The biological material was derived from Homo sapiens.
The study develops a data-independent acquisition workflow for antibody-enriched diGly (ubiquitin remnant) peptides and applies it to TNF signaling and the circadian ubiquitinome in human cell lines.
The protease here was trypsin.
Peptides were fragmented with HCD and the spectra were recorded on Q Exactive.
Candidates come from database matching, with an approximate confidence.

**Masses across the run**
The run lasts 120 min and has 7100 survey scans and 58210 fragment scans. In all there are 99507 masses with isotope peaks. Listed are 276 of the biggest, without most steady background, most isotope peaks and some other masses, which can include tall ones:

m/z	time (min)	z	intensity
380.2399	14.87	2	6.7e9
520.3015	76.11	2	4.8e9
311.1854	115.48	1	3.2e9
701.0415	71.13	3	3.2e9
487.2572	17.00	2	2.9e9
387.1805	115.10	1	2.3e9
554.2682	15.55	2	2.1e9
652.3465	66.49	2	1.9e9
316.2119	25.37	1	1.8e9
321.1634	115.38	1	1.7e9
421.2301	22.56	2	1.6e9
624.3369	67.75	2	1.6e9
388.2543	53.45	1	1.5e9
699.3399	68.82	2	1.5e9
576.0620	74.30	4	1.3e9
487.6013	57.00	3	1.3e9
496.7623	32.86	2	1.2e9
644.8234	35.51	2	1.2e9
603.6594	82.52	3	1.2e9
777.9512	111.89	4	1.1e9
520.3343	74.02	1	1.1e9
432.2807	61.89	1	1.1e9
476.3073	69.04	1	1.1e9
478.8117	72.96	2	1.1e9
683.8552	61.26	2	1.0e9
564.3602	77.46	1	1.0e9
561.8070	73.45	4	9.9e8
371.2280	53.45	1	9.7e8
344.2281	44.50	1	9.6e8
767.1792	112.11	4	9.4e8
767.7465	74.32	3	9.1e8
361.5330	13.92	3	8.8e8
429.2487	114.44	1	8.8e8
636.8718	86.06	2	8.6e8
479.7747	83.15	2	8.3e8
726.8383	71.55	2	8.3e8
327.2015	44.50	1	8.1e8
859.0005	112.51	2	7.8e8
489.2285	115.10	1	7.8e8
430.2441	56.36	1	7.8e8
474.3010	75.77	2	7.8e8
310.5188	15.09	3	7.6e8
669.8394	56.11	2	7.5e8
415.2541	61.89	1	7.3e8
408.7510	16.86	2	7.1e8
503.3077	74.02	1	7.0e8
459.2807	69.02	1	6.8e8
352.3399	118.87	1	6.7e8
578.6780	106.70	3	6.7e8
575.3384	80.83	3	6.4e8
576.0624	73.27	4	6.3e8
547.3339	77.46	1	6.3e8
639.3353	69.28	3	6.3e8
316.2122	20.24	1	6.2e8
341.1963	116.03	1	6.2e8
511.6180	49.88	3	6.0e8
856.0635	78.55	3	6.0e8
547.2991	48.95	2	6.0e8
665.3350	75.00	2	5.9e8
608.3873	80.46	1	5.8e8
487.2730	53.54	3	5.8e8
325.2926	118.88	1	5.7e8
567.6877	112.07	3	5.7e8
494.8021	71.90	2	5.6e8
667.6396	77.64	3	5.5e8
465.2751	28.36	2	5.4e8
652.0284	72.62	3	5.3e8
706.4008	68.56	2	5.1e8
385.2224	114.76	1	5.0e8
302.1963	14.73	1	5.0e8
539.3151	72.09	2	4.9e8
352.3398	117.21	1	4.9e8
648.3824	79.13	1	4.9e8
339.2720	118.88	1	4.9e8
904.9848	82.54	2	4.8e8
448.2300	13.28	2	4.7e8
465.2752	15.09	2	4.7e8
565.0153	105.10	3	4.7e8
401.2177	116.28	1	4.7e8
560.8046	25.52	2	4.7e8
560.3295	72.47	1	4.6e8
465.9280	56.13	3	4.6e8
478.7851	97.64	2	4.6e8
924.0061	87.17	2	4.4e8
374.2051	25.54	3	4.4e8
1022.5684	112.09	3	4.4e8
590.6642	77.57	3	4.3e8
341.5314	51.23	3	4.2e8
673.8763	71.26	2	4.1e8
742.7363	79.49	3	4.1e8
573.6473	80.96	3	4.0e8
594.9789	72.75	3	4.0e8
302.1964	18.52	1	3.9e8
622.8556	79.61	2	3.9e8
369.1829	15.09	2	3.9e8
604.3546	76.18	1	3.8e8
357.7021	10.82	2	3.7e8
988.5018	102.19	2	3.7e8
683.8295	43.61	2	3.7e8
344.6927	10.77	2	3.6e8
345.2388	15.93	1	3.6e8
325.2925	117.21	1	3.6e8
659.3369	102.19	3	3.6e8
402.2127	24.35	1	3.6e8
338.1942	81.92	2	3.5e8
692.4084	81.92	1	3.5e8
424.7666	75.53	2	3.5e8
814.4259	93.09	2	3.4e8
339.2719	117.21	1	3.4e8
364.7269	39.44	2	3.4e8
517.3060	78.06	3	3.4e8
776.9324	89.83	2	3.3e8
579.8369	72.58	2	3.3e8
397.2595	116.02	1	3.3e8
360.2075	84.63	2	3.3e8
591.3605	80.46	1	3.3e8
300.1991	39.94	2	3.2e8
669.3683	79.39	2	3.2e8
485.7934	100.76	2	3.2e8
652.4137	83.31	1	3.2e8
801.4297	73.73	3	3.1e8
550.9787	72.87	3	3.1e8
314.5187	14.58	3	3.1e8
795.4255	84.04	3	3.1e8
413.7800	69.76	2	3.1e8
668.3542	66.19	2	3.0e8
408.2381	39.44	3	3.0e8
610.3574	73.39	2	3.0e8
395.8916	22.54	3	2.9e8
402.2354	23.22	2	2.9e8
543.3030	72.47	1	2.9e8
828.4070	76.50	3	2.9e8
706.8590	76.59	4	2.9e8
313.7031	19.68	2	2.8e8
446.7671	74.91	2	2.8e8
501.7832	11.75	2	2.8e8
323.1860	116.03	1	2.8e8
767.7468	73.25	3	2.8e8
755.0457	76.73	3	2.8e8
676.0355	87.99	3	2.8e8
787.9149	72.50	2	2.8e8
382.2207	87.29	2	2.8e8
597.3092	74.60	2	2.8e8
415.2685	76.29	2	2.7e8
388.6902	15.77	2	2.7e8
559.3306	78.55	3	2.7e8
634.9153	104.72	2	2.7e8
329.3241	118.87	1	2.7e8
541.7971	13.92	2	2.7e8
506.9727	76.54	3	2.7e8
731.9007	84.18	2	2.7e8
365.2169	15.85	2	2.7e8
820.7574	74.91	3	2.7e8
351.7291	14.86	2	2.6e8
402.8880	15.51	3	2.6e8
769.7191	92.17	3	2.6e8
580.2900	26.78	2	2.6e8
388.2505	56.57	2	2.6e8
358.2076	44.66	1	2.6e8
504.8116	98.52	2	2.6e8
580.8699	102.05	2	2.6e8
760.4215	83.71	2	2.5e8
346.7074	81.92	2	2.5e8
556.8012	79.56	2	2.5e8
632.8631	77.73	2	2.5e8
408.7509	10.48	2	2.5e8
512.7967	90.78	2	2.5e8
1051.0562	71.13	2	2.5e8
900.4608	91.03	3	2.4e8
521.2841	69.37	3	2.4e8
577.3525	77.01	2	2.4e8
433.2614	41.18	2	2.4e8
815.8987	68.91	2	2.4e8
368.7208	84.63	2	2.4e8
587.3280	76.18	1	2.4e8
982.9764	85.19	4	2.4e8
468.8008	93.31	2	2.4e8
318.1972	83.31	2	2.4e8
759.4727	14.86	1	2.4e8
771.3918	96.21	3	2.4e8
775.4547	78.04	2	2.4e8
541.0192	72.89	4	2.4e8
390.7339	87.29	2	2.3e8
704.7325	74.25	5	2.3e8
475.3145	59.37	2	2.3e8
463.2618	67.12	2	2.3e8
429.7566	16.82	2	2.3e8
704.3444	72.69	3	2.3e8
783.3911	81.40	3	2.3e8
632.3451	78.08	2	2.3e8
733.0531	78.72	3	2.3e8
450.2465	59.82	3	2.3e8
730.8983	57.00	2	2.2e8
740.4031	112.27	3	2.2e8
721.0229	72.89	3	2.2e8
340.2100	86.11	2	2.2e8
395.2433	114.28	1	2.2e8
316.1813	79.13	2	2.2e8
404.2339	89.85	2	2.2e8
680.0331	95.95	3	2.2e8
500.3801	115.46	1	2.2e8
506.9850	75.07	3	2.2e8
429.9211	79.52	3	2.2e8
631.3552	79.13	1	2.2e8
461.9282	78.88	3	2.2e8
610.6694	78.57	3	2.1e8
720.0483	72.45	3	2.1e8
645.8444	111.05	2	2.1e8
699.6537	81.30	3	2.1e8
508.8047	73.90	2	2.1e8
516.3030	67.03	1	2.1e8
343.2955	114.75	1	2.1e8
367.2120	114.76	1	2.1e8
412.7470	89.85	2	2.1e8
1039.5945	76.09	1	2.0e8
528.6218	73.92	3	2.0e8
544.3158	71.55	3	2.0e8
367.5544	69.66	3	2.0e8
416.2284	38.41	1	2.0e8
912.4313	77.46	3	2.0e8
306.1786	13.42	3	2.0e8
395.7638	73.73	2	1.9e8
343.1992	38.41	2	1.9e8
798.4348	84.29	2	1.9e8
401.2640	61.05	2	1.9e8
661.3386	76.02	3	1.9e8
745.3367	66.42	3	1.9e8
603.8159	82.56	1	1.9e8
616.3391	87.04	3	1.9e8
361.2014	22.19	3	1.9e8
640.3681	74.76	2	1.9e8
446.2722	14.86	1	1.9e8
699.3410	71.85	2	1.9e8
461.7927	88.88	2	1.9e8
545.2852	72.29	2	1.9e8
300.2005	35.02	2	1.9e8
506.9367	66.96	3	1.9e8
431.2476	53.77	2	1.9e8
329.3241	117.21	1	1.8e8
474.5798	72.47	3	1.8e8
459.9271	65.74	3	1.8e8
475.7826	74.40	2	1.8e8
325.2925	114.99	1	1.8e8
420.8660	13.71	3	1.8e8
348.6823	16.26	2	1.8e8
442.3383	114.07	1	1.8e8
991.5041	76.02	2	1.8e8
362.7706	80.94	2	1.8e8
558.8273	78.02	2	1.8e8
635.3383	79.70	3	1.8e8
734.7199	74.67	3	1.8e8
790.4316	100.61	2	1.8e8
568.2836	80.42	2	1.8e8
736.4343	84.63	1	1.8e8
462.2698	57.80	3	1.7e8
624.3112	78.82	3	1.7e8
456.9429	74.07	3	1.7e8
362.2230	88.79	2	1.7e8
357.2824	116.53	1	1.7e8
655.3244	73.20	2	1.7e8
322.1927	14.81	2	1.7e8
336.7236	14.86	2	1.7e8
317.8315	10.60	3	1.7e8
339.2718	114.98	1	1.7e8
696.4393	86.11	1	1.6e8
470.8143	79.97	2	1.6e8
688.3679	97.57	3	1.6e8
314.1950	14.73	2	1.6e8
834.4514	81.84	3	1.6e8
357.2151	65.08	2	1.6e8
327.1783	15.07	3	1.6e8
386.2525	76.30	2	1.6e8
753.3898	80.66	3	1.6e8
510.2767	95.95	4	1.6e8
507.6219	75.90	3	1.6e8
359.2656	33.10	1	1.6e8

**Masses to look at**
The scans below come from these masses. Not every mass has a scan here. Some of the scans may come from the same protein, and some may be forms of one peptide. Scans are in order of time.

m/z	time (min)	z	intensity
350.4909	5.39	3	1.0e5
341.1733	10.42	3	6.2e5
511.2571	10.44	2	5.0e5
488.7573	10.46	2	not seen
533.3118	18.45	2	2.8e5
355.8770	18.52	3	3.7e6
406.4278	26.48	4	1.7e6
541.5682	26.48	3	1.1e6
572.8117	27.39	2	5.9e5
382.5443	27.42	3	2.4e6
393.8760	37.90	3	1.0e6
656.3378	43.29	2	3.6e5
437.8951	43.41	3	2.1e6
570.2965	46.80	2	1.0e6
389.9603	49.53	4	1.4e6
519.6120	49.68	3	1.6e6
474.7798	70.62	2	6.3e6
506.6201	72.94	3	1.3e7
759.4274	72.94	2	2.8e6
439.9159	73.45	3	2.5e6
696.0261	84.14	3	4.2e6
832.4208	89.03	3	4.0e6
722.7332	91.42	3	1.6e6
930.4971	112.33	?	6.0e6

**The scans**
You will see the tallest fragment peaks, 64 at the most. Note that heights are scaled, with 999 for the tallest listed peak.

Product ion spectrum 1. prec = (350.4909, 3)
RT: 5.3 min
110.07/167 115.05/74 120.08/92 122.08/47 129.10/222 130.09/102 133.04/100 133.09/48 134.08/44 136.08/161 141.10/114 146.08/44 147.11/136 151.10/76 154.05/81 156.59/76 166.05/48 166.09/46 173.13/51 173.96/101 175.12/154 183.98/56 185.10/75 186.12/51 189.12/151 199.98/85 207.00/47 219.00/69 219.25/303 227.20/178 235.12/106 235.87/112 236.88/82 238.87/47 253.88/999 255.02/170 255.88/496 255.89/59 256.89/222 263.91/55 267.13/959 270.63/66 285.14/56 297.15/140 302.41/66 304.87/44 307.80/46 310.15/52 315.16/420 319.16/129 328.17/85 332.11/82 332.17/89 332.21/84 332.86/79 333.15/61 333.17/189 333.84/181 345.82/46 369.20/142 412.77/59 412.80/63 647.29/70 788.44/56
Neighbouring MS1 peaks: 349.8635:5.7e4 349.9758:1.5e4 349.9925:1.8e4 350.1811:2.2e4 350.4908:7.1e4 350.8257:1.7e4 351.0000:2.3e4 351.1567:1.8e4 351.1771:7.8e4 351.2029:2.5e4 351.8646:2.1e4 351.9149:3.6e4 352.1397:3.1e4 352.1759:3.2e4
Peaks accounted for: y1 +R = 175.12, y2 2+ +H = 156.59, y3 +G = 369.20, y3 2+ = 185.10, y5 +YD = 647.29, a1 = 133.04, imm(H) = 110.07, imm(Y) = 136.08
Peptide: C[Carbamidomethyl]K[GG]YDGHR (confidence 30%); alternatively none of these (confidence 70%)

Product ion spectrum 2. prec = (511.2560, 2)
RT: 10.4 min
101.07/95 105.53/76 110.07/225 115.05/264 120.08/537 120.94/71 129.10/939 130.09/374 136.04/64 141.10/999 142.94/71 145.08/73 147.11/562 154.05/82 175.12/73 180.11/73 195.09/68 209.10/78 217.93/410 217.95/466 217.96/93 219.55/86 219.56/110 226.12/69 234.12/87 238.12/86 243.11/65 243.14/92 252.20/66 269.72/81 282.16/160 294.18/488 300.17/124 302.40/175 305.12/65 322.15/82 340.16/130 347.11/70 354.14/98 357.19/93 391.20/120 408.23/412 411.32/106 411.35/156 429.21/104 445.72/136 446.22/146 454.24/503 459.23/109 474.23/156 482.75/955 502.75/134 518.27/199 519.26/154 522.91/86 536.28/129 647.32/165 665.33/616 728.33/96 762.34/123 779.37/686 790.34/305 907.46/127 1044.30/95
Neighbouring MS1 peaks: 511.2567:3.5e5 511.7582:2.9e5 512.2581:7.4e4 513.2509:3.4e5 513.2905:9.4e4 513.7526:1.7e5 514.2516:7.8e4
Peaks accounted for: y1 +K = 147.11, y2 +F = 294.18, y3 +N = 408.23, y4 +Q = 536.28, y5 +E = 665.33, y6 +N = 779.37, b2 +K[GG]N = 357.19, b5 +EQN = 728.33, y1-H2O = 129.10, y1-NH3 = 130.09, y3-NH3 = 391.20, y4-H2O = 518.27, y4-NH3 = 519.26, y5-H2O = 647.32, y6-NH3 = 762.34, b2-NH3 = 340.16, parent-NH3 2+ = 502.75, imm(Q) = 101.07, imm(F) = 120.08
Peptide: K[GG]NEQNFK (confidence 99%)

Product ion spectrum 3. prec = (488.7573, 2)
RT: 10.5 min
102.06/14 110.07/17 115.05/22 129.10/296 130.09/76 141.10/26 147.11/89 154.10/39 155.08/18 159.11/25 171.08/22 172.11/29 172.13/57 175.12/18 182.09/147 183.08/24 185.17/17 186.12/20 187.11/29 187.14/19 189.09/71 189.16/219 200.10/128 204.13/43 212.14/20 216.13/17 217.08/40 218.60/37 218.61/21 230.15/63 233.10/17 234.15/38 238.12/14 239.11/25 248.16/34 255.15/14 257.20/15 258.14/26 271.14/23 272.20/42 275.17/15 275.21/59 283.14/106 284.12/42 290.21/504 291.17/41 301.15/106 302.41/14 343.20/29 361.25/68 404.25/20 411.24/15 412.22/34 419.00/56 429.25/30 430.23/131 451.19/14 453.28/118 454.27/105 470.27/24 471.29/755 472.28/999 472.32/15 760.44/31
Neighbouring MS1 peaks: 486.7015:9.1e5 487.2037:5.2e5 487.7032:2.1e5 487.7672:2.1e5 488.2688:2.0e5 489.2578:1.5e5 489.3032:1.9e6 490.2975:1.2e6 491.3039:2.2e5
Peaks accounted for: y1 +K = 147.11, y2 +G = 204.13, y3 +S = 291.17, y4 +L = 404.25, y6 +NK[GG] = 760.44, b2 +SE = 217.08, y1-H2O = 129.10, y1-NH3 = 130.09, y2-H2O = 186.12, y2-NH3 = 187.11, a2 = 189.09, imm(E) = 102.06
Peptide: SENK[GG]LSGK (confidence 90%)

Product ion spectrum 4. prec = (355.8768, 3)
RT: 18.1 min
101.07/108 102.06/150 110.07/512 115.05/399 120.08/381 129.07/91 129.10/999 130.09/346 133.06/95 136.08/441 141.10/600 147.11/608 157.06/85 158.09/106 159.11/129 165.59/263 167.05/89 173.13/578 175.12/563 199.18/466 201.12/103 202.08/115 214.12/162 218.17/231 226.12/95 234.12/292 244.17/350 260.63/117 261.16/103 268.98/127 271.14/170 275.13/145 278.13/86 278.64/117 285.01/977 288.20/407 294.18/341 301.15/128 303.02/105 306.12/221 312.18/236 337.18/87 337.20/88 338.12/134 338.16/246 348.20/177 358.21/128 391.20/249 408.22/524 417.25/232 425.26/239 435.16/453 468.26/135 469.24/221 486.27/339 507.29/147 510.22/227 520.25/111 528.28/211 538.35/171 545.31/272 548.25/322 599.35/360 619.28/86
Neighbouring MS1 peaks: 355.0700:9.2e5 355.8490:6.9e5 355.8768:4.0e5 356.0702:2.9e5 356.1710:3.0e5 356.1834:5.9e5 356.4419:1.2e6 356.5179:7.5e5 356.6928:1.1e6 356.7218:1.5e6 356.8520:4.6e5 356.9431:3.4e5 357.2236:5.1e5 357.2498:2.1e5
Peaks accounted for: y1 +R = 175.12, y2 +H = 312.18, y3 +I = 425.26, y4 +I = 538.35, b4 = 528.28, y1-NH3 = 158.09, imm(E) = 102.06, imm(H) = 110.07
Peptide: GK[GG]EVIIHR (confidence 75%); alternatively none of these (confidence 25%)

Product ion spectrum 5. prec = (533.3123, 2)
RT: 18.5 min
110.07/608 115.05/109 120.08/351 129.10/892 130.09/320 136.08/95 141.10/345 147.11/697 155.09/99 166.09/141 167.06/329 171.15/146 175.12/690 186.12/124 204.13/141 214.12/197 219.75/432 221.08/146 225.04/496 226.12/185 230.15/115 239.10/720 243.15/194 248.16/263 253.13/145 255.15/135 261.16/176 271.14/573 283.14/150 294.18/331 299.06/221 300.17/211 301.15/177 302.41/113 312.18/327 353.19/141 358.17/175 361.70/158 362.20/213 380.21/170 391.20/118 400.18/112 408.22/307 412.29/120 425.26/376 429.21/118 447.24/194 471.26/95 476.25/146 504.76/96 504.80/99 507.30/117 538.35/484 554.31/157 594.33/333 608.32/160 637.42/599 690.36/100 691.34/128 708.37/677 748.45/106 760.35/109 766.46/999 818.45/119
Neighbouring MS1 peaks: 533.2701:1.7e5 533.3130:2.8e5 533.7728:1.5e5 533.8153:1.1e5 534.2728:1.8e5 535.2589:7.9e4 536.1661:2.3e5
Peaks accounted for: y1 +R = 175.12, y2 +H = 312.18, y3 +I = 425.26, y4 +I = 538.35, y5 +V = 637.42, y6 +E = 766.46, y7 2+ +K[GG] = 504.80, b2 +GK[GG] = 300.17, b3 +E = 429.21, y6-H2O = 748.45, b2-NH3 = 283.14, int. K[GG]EV = 471.26, imm(H) = 110.07
Peptide: GK[GG]EVIIHR (confidence 99%)

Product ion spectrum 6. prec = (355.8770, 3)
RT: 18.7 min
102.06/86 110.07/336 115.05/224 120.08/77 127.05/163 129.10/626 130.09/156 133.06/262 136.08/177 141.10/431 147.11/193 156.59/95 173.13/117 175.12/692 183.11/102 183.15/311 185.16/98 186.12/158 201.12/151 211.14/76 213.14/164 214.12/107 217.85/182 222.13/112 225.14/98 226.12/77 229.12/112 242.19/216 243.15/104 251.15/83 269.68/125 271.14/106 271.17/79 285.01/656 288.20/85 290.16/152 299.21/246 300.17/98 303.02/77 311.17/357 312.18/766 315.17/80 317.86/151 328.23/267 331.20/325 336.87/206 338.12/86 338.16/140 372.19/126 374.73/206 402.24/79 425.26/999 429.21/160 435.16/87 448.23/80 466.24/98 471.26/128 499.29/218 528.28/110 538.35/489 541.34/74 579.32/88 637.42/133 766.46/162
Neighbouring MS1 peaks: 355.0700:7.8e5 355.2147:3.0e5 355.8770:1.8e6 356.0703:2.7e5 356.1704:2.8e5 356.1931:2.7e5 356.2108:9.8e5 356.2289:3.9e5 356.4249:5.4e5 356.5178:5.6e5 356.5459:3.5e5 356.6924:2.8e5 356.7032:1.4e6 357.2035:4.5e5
The same neutral mass as scan 5, in a different charge state and at about the same time. The peaks in common include that scan's b2, b3, y1, y2, y3, y4, y5 and y6.
Peaks accounted for: y1 +R = 175.12, y2 +H = 312.18, y2 2+ = 156.59, y3 +I = 425.26, y3 2+ = 213.14, y4 +I = 538.35, y4 2+ = 269.68, y5 +V = 637.42, y6 +E = 766.46, y7 3+ +K[GG] = 336.87, b2 +GK[GG] = 300.17, b3 +E = 429.21, b4 +V = 528.28, y6-H2O 2+ = 374.73, int. K[GG]EV = 471.26, imm(E) = 102.06, imm(H) = 110.07
Peptide: GK[GG]EVIIHR (confidence 99%)

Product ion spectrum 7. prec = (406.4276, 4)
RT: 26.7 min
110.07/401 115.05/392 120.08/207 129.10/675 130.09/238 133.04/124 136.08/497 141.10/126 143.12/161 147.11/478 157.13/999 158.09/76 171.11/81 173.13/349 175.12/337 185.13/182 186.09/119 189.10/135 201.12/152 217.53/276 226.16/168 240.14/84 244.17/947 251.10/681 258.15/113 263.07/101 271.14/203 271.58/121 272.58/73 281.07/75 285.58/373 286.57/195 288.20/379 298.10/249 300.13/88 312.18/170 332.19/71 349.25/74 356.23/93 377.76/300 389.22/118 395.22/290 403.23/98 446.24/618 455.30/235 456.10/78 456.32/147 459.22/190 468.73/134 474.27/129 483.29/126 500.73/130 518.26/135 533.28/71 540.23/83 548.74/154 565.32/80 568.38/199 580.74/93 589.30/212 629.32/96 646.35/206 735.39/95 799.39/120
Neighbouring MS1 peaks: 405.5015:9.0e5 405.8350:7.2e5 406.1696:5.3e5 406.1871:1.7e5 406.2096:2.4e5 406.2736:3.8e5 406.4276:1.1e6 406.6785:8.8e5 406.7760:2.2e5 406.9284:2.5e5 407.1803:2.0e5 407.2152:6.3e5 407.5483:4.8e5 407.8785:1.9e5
Peaks accounted for: y1 +R = 175.12, y2 +H = 312.18, y3 +M[Oxidation] = 459.22, y5 +GI = 629.32, y8 2+ +HSM[Oxidation] = 500.73, y9 2+ +C[Carbamidomethyl] = 580.74, b2 +AL = 185.13, y1-NH3 = 158.09, y3-CH4SO = 395.22, y5-CH4SO = 565.32, y7-CH4SO = 799.39, y8-CH4SO 2+ = 468.73, y9-CH4SO 2+ = 548.74, a2 = 157.13, imm(H) = 110.07, imm(C(cam)) = 133.04, imm(Y) = 136.08
Peptide: ALDYC[Carbamidomethyl]HSM[Oxidation]GIM[Oxidation]HR (confidence 99%)
Likely co-fragmented peptide: NKIVIPK, 2+, precursor 406.27. Ions: y1 = 147.11, y2 = 244.17, b3 = 356.23, b4 = 455.30, y4 = 456.32, b5 = 568.38

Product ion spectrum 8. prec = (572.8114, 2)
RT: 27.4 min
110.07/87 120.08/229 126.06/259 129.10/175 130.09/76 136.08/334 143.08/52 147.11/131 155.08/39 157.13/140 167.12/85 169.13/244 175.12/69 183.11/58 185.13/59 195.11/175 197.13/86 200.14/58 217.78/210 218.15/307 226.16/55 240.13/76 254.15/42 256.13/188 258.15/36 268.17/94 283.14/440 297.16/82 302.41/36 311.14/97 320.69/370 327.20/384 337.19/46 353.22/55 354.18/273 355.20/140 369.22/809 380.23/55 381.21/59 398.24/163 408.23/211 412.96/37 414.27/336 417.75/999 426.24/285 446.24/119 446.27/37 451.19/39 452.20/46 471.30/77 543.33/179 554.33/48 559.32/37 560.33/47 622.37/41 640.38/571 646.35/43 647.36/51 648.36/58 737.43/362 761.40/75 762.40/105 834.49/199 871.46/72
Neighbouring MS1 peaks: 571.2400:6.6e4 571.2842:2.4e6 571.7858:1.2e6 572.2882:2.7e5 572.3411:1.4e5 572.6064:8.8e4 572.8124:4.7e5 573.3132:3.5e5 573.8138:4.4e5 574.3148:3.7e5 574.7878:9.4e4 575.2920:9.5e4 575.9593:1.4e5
Peaks accounted for: y1 +K = 147.11, y3 +K[GG]G = 446.27, y4 +P = 543.33, y5 +P = 640.38, y5 2+ = 320.69, y6 +P = 737.43, y6 2+ = 369.22, y7 +P = 834.49, y7 2+ = 417.75, b2 +FY = 311.14, y1-H2O = 129.10, y1-NH3 = 130.09, a2 = 283.14, int. PP-CO = 167.12, int. PP = 195.11, imm(F) = 120.08, imm(Y) = 136.08
Peptide: FYPPPPK[GG]GK (confidence 99%)

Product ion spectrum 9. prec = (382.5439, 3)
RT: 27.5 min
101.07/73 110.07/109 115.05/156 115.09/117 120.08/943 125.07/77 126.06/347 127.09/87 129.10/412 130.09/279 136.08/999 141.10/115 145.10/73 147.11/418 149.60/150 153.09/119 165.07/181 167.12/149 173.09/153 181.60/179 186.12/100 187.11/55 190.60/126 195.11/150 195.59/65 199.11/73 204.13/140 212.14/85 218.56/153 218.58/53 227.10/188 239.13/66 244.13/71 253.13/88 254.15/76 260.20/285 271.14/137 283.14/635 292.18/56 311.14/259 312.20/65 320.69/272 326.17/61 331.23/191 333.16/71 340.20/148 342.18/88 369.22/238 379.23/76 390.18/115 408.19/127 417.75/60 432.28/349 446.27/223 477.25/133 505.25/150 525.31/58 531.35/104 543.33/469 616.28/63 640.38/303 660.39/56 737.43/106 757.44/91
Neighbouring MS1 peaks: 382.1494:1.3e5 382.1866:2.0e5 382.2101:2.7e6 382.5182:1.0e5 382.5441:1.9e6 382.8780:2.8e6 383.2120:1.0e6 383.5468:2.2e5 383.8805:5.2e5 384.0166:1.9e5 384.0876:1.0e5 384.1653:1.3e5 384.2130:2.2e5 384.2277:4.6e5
Peaks accounted for: y1 +K = 147.11, y2 +G = 204.13, y3 +K[GG] = 446.27, y4 +P = 543.33, y5 +P = 640.38, y5 2+ = 320.69, y6 +P = 737.43, y6 2+ = 369.22, y7 2+ +P = 417.75, b2 +FY = 311.14, b3 +P = 408.19, b4 +P = 505.25, y1-H2O = 129.10, y1-NH3 = 130.09, y2-H2O = 186.12, y2-NH3 = 187.11, y4-H2O = 525.31, b3-H2O = 390.18, a2 = 283.14, a4 = 477.25, int. PP-CO = 167.12, int. PP = 195.11, int. PK[GG]-CO = 312.20, int. PK[GG] = 340.20, imm(F) = 120.08, imm(Y) = 136.08
Peptide: FYPPPPK[GG]GK isolated at M+1 (confidence 99%)

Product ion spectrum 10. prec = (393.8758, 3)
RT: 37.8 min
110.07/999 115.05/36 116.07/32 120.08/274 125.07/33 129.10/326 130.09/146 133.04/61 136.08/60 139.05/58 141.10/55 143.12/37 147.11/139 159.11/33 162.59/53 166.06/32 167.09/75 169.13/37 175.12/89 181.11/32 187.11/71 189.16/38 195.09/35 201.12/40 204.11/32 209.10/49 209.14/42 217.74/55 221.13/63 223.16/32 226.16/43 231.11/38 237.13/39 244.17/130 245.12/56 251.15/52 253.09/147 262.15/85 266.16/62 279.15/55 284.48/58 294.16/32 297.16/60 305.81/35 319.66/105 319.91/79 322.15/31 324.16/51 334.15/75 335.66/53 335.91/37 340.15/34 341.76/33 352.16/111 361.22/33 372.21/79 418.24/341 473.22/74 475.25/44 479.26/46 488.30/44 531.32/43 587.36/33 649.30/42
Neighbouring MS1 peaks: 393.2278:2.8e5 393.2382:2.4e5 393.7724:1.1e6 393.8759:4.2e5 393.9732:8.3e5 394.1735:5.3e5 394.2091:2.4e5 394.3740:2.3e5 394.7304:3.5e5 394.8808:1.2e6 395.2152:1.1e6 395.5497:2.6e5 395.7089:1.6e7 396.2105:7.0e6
Peaks accounted for: y1 +R = 175.12, y2 +S = 262.15, y3 +V = 361.22, y4 +G = 418.24, y5 +L = 531.32, b5 = 649.30, y2-NH3 = 245.12, imm(F) = 120.08
Peptide: SK[GG]DGFLGVSR (confidence 80%); alternatively none of these (confidence 20%)

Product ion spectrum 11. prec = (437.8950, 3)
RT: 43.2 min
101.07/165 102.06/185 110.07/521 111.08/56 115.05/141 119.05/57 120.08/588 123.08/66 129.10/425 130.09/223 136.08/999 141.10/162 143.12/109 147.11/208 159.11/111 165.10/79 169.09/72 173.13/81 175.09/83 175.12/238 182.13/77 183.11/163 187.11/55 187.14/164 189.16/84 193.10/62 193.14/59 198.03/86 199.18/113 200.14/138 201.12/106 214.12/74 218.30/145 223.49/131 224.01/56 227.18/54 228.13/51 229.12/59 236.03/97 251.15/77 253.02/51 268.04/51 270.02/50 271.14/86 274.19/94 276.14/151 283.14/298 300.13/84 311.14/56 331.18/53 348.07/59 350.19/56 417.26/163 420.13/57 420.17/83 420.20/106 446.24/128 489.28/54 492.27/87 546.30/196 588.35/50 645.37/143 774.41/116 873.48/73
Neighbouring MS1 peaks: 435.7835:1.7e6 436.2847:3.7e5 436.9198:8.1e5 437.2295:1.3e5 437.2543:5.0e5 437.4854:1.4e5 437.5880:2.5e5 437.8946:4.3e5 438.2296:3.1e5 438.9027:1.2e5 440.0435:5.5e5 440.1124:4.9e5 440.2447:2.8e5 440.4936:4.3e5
Peaks accounted for: y1 +R = 175.12, y2 +K[GG] = 417.26, y3 +E = 546.30, y4 +V = 645.37, y5 +E = 774.41, y6 +V = 873.48, b2 +YF = 311.14, y7-H2O 2+ = 492.27, a2 = 283.14, imm(Q) = 101.07, imm(E) = 102.06, imm(F) = 120.08, imm(Y) = 136.08
Peptide: YFQVEVEK[GG]R (confidence 99%)

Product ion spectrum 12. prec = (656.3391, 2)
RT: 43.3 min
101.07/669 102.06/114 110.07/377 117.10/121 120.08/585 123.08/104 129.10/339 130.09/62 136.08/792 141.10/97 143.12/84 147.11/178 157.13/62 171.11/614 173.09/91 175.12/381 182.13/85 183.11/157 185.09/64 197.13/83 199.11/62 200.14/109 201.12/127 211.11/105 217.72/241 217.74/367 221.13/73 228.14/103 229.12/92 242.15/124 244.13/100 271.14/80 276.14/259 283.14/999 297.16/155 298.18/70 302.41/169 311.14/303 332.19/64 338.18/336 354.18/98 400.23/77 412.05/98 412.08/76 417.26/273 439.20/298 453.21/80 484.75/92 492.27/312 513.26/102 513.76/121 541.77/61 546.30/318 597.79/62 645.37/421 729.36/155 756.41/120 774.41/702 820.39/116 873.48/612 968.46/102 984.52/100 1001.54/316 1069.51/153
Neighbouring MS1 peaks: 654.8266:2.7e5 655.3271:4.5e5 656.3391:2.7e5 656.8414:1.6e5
The same neutral mass as scan 11, in a different charge state and at about the same time. The peaks in common include that scan's b2, y1, y2, y3, y4, y5 and y6.
Peaks accounted for: y1 +R = 175.12, y2 +K[GG] = 417.26, y3 +E = 546.30, y4 +V = 645.37, y5 +E = 774.41, y6 +V = 873.48, y7 +Q = 1001.54, b2 +YF = 311.14, b3 +Q = 439.20, y2-NH3 = 400.23, y5-H2O = 756.41, y7-NH3 = 984.52, y7-H2O 2+ = 492.27, a2 = 283.14, int. QV-CO = 200.14, int. VE-CO = 201.12, int. VE-H2O = 211.11, int. QV = 228.14, int. VE = 229.12, int. FQ = 276.14, imm(Q) = 101.07, imm(E) = 102.06, imm(F) = 120.08, imm(Y) = 136.08
Peptide: YFQVEVEK[GG]R (confidence 99%)

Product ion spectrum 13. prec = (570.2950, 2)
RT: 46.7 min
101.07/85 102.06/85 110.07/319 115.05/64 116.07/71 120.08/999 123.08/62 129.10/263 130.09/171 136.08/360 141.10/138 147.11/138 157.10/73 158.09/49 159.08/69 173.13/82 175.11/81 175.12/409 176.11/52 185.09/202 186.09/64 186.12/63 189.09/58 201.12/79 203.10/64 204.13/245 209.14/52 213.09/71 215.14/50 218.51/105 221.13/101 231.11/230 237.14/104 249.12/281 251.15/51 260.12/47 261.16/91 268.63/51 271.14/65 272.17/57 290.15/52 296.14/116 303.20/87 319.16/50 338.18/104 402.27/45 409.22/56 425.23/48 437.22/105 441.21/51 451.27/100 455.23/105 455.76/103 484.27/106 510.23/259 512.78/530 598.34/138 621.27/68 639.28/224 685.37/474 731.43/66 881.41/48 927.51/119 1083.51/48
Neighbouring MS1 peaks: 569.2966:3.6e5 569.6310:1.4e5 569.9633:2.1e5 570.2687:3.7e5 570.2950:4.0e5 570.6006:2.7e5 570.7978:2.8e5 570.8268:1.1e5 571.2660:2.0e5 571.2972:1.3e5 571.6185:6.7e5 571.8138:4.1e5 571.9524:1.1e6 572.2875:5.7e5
Peaks accounted for: y1 +R = 175.12, y2 +Y = 338.18, y3 +L = 451.27, y4 +F = 598.34, y5 +S = 685.37, y6 +K[GG] = 927.51, y7 2+ +P = 512.78, b2 +DP = 213.09, b3 +K[GG] = 455.23, y1-NH3 = 158.09, b3-H2O = 437.22, a2 = 185.09, imm(F) = 120.08, imm(Y) = 136.08
Peptide: DPK[GG]SFLYR (confidence 99%)

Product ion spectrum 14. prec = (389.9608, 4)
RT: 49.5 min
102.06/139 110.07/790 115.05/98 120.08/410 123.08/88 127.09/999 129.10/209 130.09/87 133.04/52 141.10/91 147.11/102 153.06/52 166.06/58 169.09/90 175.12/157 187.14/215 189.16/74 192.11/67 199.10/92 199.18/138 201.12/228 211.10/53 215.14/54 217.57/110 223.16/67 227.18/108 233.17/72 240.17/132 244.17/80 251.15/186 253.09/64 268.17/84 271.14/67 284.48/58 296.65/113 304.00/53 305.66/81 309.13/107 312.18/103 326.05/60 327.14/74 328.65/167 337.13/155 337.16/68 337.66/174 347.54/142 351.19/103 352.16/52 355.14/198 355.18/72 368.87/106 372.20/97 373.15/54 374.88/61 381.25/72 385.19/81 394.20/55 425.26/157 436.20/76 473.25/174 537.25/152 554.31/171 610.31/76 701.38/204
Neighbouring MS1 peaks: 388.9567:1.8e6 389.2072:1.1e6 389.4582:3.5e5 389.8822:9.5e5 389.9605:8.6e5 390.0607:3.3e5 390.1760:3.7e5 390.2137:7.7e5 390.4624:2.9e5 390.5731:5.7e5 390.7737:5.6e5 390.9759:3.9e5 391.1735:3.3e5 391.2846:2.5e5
Peaks accounted for: y1 +R = 175.12, y2 +H = 312.18, y3 +L = 425.26, y4 +E = 554.31, y5 +F = 701.38, y5 2+ = 351.19, imm(E) = 102.06, imm(H) = 110.07, imm(F) = 120.08
Peptide: VK[GG]NGETLFELHR (confidence 90%)

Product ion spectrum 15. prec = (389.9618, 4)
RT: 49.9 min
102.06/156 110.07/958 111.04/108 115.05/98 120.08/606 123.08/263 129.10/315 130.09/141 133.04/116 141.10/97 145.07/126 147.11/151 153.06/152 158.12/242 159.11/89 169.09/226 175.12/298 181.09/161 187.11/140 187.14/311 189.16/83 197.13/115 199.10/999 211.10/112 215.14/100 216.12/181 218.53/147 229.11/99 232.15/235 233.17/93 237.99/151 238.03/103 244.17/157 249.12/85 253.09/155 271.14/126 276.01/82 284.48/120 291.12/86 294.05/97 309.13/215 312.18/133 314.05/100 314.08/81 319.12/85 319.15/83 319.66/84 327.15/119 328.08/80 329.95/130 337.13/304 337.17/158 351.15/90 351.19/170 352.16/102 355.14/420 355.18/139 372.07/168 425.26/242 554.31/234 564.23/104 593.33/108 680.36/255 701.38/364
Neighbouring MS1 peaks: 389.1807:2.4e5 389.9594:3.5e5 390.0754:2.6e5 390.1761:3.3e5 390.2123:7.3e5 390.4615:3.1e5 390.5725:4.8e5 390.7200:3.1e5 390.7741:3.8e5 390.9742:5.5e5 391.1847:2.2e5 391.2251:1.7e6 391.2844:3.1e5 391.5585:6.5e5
Same precursor as scan 14 and at about the same time. Recurring here: that scan's y1, y2, y3, y4, y5 and y5 2+.
Peaks accounted for: y1 +R = 175.12, y2 +H = 312.18, y3 +L = 425.26, y4 +E = 554.31, y5 +F = 701.38, y5 2+ = 351.19, imm(E) = 102.06, imm(H) = 110.07, imm(F) = 120.08
Peptide: VK[GG]NGETLFELHR (confidence 90%)

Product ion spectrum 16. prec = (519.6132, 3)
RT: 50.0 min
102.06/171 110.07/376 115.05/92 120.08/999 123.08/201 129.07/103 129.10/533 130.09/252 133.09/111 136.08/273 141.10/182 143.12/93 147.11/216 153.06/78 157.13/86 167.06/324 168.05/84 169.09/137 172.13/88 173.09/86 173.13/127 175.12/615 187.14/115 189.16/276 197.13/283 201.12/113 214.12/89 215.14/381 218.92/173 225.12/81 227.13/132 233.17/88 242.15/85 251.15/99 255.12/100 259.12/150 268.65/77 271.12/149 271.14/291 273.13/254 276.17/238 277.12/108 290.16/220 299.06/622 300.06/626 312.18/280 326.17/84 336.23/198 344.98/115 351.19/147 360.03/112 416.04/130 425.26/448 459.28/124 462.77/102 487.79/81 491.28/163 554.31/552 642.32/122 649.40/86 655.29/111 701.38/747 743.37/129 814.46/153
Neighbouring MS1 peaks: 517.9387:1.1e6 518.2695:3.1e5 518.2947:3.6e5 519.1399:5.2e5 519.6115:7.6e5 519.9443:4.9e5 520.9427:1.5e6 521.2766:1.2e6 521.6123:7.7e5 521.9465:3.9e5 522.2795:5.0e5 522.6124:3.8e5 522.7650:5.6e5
The same neutral mass as scan 15, at another charge and at about the same time. The peaks in common include that scan's y1, y2, y3, y4, y5 and y5 2+.
Peaks accounted for: y1 +R = 175.12, y2 +H = 312.18, y3 +L = 425.26, y4 +E = 554.31, y5 +F = 701.38, y5 2+ = 351.19, y6 +L = 814.46, b5 = 642.32, b6 +T = 743.37, y4-H2O 2+ = 268.65, imm(E) = 102.06, imm(H) = 110.07, imm(F) = 120.08
Peptide: VK[GG]NGETLFELHR (confidence 99%)

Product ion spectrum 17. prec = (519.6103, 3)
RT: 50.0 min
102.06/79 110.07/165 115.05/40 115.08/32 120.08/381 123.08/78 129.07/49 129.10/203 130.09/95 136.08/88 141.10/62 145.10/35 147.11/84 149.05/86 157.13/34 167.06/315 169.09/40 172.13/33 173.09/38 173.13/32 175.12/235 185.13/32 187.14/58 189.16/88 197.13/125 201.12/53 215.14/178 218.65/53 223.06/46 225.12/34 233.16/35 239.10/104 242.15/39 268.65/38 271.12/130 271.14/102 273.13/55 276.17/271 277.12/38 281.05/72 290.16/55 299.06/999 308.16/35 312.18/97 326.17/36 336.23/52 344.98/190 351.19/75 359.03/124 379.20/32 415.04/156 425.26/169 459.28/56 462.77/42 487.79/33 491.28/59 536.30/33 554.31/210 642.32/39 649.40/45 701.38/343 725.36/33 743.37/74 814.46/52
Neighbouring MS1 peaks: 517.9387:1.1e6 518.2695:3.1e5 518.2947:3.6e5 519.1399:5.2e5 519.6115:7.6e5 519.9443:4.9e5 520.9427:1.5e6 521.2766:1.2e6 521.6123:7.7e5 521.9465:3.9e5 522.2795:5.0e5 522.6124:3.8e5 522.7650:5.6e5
The same neutral mass as scan 14, in a different charge state and at about the same time. Recurring here: scan 14's y1, y2, y3, y4, y5 and y5 2+.
Peaks accounted for: y1 +R = 175.12, y2 +H = 312.18, y3 +L = 425.26, y4 +E = 554.31, y5 +F = 701.38, y5 2+ = 351.19, y6 +L = 814.46, b5 = 642.32, b6 +T = 743.37, y4-H2O = 536.30, y4-H2O 2+ = 268.65, b6-H2O = 725.36, imm(E) = 102.06, imm(H) = 110.07, imm(F) = 120.08
Peptide: VK[GG]NGETLFELHR (confidence 99%)

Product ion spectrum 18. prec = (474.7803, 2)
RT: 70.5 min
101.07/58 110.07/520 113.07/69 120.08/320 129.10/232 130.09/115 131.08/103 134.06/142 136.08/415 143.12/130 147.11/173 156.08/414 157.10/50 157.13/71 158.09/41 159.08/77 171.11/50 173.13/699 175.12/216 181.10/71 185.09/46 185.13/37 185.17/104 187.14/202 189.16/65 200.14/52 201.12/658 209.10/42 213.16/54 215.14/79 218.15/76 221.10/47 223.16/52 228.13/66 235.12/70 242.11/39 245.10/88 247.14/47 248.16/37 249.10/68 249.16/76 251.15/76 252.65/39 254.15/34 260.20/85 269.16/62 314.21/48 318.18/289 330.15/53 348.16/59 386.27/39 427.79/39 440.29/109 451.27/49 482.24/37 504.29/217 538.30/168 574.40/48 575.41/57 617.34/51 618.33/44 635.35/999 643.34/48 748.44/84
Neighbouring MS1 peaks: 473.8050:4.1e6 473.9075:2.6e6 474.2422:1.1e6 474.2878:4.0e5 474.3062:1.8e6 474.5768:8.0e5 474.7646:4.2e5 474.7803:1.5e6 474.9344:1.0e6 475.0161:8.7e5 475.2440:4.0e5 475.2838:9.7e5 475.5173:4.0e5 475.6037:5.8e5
Peaks accounted for: y1 +R = 175.12, y3 +YI = 451.27, y4 +S = 538.30, y5 +P = 635.35, y5 2+ = 318.18, y6 +I = 748.44, b2 +SL = 201.12, b3 +I = 314.21, y1-NH3 = 158.09, y5-H2O = 617.34, y5-NH3 = 618.33, a2 = 173.13, int. PS-CO = 157.10, int. PS = 185.09, int. PSY-H2O = 330.15, int. PSY = 348.16, imm(Y) = 136.08
Peptide: SLIPSYIR (confidence 80%); alternatively none of these (confidence 20%)

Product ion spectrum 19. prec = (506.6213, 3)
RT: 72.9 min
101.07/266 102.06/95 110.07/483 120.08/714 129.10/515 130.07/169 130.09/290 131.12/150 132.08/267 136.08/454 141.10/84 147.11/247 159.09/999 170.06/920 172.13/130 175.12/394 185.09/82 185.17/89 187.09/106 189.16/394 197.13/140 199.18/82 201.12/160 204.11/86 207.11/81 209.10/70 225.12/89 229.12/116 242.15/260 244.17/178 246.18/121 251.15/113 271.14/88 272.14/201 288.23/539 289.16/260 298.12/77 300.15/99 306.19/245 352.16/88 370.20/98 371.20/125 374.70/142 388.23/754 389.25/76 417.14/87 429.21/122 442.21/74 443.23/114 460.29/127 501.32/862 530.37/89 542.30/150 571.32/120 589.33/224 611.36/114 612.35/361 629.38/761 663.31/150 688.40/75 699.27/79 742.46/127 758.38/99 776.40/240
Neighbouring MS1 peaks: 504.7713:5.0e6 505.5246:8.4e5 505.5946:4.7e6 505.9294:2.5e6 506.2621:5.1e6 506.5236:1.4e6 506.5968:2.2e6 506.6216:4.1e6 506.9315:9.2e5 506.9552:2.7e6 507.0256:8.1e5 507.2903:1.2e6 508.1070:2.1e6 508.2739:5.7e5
Peaks accounted for: y1 +R = 175.12, y2 +N = 289.16, y3 +V = 388.23, y4 +I = 501.32, y5 +Q = 629.38, y6 +L = 742.46, b5 = 663.31, b6 +I = 776.40, y2-NH3 = 272.14, y3-NH3 = 371.20, y5-NH3 = 612.35, b6-H2O = 758.38, a2 = 207.11, int. GEI = 300.15, int. K[GG]GE = 429.21, int. K[GG]GEI = 542.30, imm(Q) = 101.07, imm(E) = 102.06, imm(F) = 120.08
Peptide: FSK[GG]GEILQIVNR (confidence 99%)

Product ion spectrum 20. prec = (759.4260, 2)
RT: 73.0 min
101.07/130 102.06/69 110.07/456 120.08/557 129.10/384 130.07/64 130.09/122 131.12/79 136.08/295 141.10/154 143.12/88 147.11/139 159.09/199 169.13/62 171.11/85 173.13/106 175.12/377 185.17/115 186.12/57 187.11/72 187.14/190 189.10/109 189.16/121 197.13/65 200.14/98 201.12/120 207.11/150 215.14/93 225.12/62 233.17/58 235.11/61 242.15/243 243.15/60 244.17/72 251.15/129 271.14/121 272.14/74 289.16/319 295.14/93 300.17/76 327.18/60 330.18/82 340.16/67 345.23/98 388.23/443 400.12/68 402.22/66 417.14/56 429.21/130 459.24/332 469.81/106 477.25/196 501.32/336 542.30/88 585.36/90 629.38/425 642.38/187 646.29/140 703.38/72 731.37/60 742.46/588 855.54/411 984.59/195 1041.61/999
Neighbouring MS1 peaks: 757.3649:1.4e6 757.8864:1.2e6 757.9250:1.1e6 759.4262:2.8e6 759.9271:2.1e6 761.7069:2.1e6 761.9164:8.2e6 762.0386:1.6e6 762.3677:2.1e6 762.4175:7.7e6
The same neutral mass as scan 19, at another charge and at about the same time. The peaks in common include that scan's y1, y2, y3, y4, y5 and y6.
Peaks accounted for: y1 +R = 175.12, y2 +N = 289.16, y3 +V = 388.23, y4 +I = 501.32, y5 +Q = 629.38, y6 +L = 742.46, y7 +I = 855.54, y8 +E = 984.59, y9 +G = 1041.61, y10 2+ +K[GG] = 642.38, b2 +FS = 235.11, b3 +K[GG] = 477.25, y2-NH3 = 272.14, b3-H2O = 459.24, b5-NH3 = 646.29, a2 = 207.11, int. LQ = 242.15, int. SK[GG] = 330.18, int. K[GG]GE = 429.21, int. K[GG]GEI = 542.30, imm(Q) = 101.07, imm(E) = 102.06, imm(F) = 120.08
Peptide: FSK[GG]GEILQIVNR (confidence 99%)

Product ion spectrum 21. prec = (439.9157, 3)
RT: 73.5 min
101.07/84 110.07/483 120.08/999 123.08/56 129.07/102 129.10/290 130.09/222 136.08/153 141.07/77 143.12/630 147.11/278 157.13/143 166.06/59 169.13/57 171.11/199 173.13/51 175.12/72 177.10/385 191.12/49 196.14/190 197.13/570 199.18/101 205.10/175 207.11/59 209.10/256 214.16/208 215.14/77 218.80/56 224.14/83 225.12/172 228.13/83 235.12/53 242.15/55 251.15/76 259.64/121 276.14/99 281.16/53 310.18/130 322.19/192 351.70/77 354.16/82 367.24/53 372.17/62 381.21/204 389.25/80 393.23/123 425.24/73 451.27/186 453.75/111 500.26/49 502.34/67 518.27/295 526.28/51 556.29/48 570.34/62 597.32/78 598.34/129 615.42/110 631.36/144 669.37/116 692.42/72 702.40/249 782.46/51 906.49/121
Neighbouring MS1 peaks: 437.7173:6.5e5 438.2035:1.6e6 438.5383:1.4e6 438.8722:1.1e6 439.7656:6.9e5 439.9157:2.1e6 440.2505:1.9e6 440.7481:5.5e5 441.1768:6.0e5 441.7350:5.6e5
Peaks accounted for: y1 +K = 147.11, y2 +Y = 310.18, y3 +A = 381.21, y4 +H = 518.27, y4 2+ = 259.64, y5 +I = 631.36, y6 +A = 702.40, y6 2+ = 351.70, y7 2+ +F = 425.24, y8 +G = 906.49, y8 2+ = 453.75, b2 +QL = 242.15, y1-H2O = 129.10, y1-NH3 = 130.09, y4-H2O = 500.26, b2-H2O = 224.14, b2-NH3 = 225.12, b3-H2O = 281.16, b5-H2O = 451.27, b6-H2O = 598.34, b7-H2O = 669.37, b8-H2O = 782.46, a1 = 101.07, a2 = 214.16, int. LG-CO = 143.12, int. LG = 171.11, int. GF-CO = 177.10, int. GF = 205.10, int. HA = 209.10, int. GLG = 228.13, int. IH = 251.15, int. GFA = 276.14, int. AIH = 322.19, int. HAY = 372.17, int. AIHA = 393.23, imm(H) = 110.07, imm(F) = 120.08, imm(Y) = 136.08
Peptide: QLGLGFAIHAYK (confidence 99%)

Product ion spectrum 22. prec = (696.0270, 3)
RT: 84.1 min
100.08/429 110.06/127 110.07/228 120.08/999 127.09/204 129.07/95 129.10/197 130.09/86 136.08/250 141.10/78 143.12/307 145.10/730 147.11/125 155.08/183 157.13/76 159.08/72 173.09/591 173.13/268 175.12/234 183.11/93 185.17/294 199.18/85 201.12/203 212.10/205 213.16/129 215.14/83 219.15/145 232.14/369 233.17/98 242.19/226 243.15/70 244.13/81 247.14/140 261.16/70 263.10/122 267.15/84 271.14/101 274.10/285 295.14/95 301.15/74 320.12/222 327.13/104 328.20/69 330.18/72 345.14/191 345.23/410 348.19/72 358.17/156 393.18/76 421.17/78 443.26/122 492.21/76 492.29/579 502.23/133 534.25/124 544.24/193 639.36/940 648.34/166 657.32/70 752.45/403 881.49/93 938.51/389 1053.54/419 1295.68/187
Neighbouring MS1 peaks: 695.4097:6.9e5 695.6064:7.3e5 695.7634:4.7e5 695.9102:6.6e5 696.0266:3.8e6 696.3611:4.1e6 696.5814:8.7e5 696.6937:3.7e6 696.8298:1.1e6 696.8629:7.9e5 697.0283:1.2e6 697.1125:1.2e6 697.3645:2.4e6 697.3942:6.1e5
Peaks accounted for: y1 +R = 175.12, y2 +G = 232.14, y3 +L = 345.23, y4 +F = 492.29, y5 +F = 639.36, y6 +I = 752.45, y7 +E = 881.49, y8 +G = 938.51, y9 +D = 1053.54, y10 +K[GG] = 1295.68, y10 2+ = 648.34, b2 +AT = 173.09, b4 +GD = 345.14, b5 +F = 492.21, y3-NH3 = 328.20, b2-H2O = 155.08, b3-H2O = 212.10, b4-H2O = 327.13, a2 = 145.10, int. TG = 159.08, int. VT-CO = 173.13, int. VT-H2O = 183.11, int. VT = 201.12, int. FV-CO = 219.15, int. IF-CO = 233.17, int. FV = 247.14, int. IF = 261.16, int. DF = 263.10, int. FF-CO = 267.15, int. TGD = 274.10, int. FF = 295.14, int. GDF = 320.12, int. FVT-H2O = 330.18, int. FVT = 348.19, int. K[GG]D = 358.17, int. TGDF = 421.17, int. TVK[GG] = 443.26, int. K[GG]DGE = 544.24, imm(F) = 120.08
Peptide: ATGDFVTVK[GG]DGEIFFLGR (confidence 99%)

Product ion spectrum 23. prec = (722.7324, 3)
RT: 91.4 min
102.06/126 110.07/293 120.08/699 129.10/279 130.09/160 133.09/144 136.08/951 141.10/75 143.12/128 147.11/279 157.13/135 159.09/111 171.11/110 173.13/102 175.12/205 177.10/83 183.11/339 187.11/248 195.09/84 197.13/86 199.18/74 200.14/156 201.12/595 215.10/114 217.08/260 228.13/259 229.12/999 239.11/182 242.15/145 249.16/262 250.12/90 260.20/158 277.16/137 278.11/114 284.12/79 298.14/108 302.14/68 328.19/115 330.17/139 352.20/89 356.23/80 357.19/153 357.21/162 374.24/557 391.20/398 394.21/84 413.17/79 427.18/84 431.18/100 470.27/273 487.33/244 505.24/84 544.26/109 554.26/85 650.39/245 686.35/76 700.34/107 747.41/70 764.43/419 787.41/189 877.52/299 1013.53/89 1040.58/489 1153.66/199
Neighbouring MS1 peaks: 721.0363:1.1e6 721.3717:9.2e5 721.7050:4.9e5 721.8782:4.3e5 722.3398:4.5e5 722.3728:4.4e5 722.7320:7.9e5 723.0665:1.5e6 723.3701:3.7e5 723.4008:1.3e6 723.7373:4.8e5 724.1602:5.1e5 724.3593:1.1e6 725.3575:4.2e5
Peaks accounted for: y1 +K = 147.11, y2 +L = 260.20, y3 +N = 374.24, y4 +I = 487.33, y5 +Y = 650.39, y6 +N = 764.43, y7 +L = 877.52, y8 +Y = 1040.58, y9 +I = 1153.66, b2 +ID = 229.12, b3 +V = 328.19, b5 +SE = 544.26, b8 +LNK[GG] = 1013.53, y1-H2O = 129.10, y1-NH3 = 130.09, y3-H2O = 356.23, y3-NH3 = 357.21, y6-NH3 = 747.41, a2 = 201.12, int. VS = 187.11, int. LN-CO = 200.14, int. DV = 215.10, int. SE = 217.08, int. LN = 228.13, int. IY-CO = 249.16, int. NY-CO = 250.12, int. IY = 277.16, int. NY = 278.11, int. DVS-H2O = 284.12, int. DVS = 302.14, int. SEL = 330.17, int. NK[GG] = 357.19, int. YLN = 391.20, int. DVSE = 431.18, int. LNK[GG] = 470.27, int. NYIN = 505.24, int. YLNY = 554.26, imm(E) = 102.06, imm(Y) = 136.08
Peptide: IDVSELNK[GG]IYLNYINLK (confidence 99%)

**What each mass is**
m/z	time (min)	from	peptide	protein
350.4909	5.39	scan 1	C[Carbamidomethyl]K[GG]YDGHR (only a guess)	LOXL4 (or a close relative), if the peptide is right
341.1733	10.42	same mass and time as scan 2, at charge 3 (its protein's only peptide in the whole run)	K[GG]NEQNFK	CDC7 (rests on one peptide)
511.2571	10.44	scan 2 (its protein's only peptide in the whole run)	K[GG]NEQNFK	CDC7 (rests on one peptide)
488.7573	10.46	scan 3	SENK[GG]LSGK	AASDH
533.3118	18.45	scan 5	GK[GG]EVIIHR	SELENON
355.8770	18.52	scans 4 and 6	GK[GG]EVIIHR	SELENON
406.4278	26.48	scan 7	ALDYC[Carbamidomethyl]HSM[Oxidation]GIM[Oxidation]HR	CSNK2A1 (or a close relative)
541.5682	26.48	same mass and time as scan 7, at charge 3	ALDYC[Carbamidomethyl]HSM[Oxidation]GIM[Oxidation]HR	CSNK2A1 (or a close relative)
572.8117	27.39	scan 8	FYPPPPK[GG]GK	SELENON
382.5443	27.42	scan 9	FYPPPPK[GG]GK isolated at M+1	SELENON
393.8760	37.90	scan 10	SK[GG]DGFLGVSR (uncertain)	SELENON, if the peptide is right
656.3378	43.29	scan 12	YFQVEVEK[GG]R	FAM111A
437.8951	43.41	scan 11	YFQVEVEK[GG]R	FAM111A
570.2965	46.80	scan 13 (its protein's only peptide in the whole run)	DPK[GG]SFLYR	KCTD5 (rests on one peptide)
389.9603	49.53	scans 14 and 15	VK[GG]NGETLFELHR	FAM111A
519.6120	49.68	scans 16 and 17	VK[GG]NGETLFELHR	FAM111A
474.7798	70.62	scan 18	SLIPSYIR (uncertain)	RAB6A (or a close relative), if the peptide is right
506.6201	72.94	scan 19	FSK[GG]GEILQIVNR	PALS2
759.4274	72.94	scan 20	FSK[GG]GEILQIVNR	PALS2
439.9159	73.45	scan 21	QLGLGFAIHAYK	LOXL4
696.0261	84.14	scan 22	ATGDFVTVK[GG]DGEIFFLGR	AASDH
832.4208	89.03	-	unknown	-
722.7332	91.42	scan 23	IDVSELNK[GG]IYLNYINLK	AASDH
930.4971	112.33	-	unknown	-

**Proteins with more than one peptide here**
- Scans 3, 22 and 23: 3 peptides of Beta-alanine-activating enzyme (AASDH, Q4L235). These scans cover residues 425-442 and 528-552 of its 1098 residues.
- Scans 5, 6, 8 and 9: 2 peptides of Selenoprotein N (SELENON, Q9NZV5). These scans cover residues 240-254 of its 590 residues. Scans 4 and 10 may belong here too.
- Scans 11, 12, 14, 15, 16 and 17: 2 peptides of Serine protease FAM111A (FAM111A, Q96PZ2). These scans cover residues 263-271 and 320-331 of its 611 residues.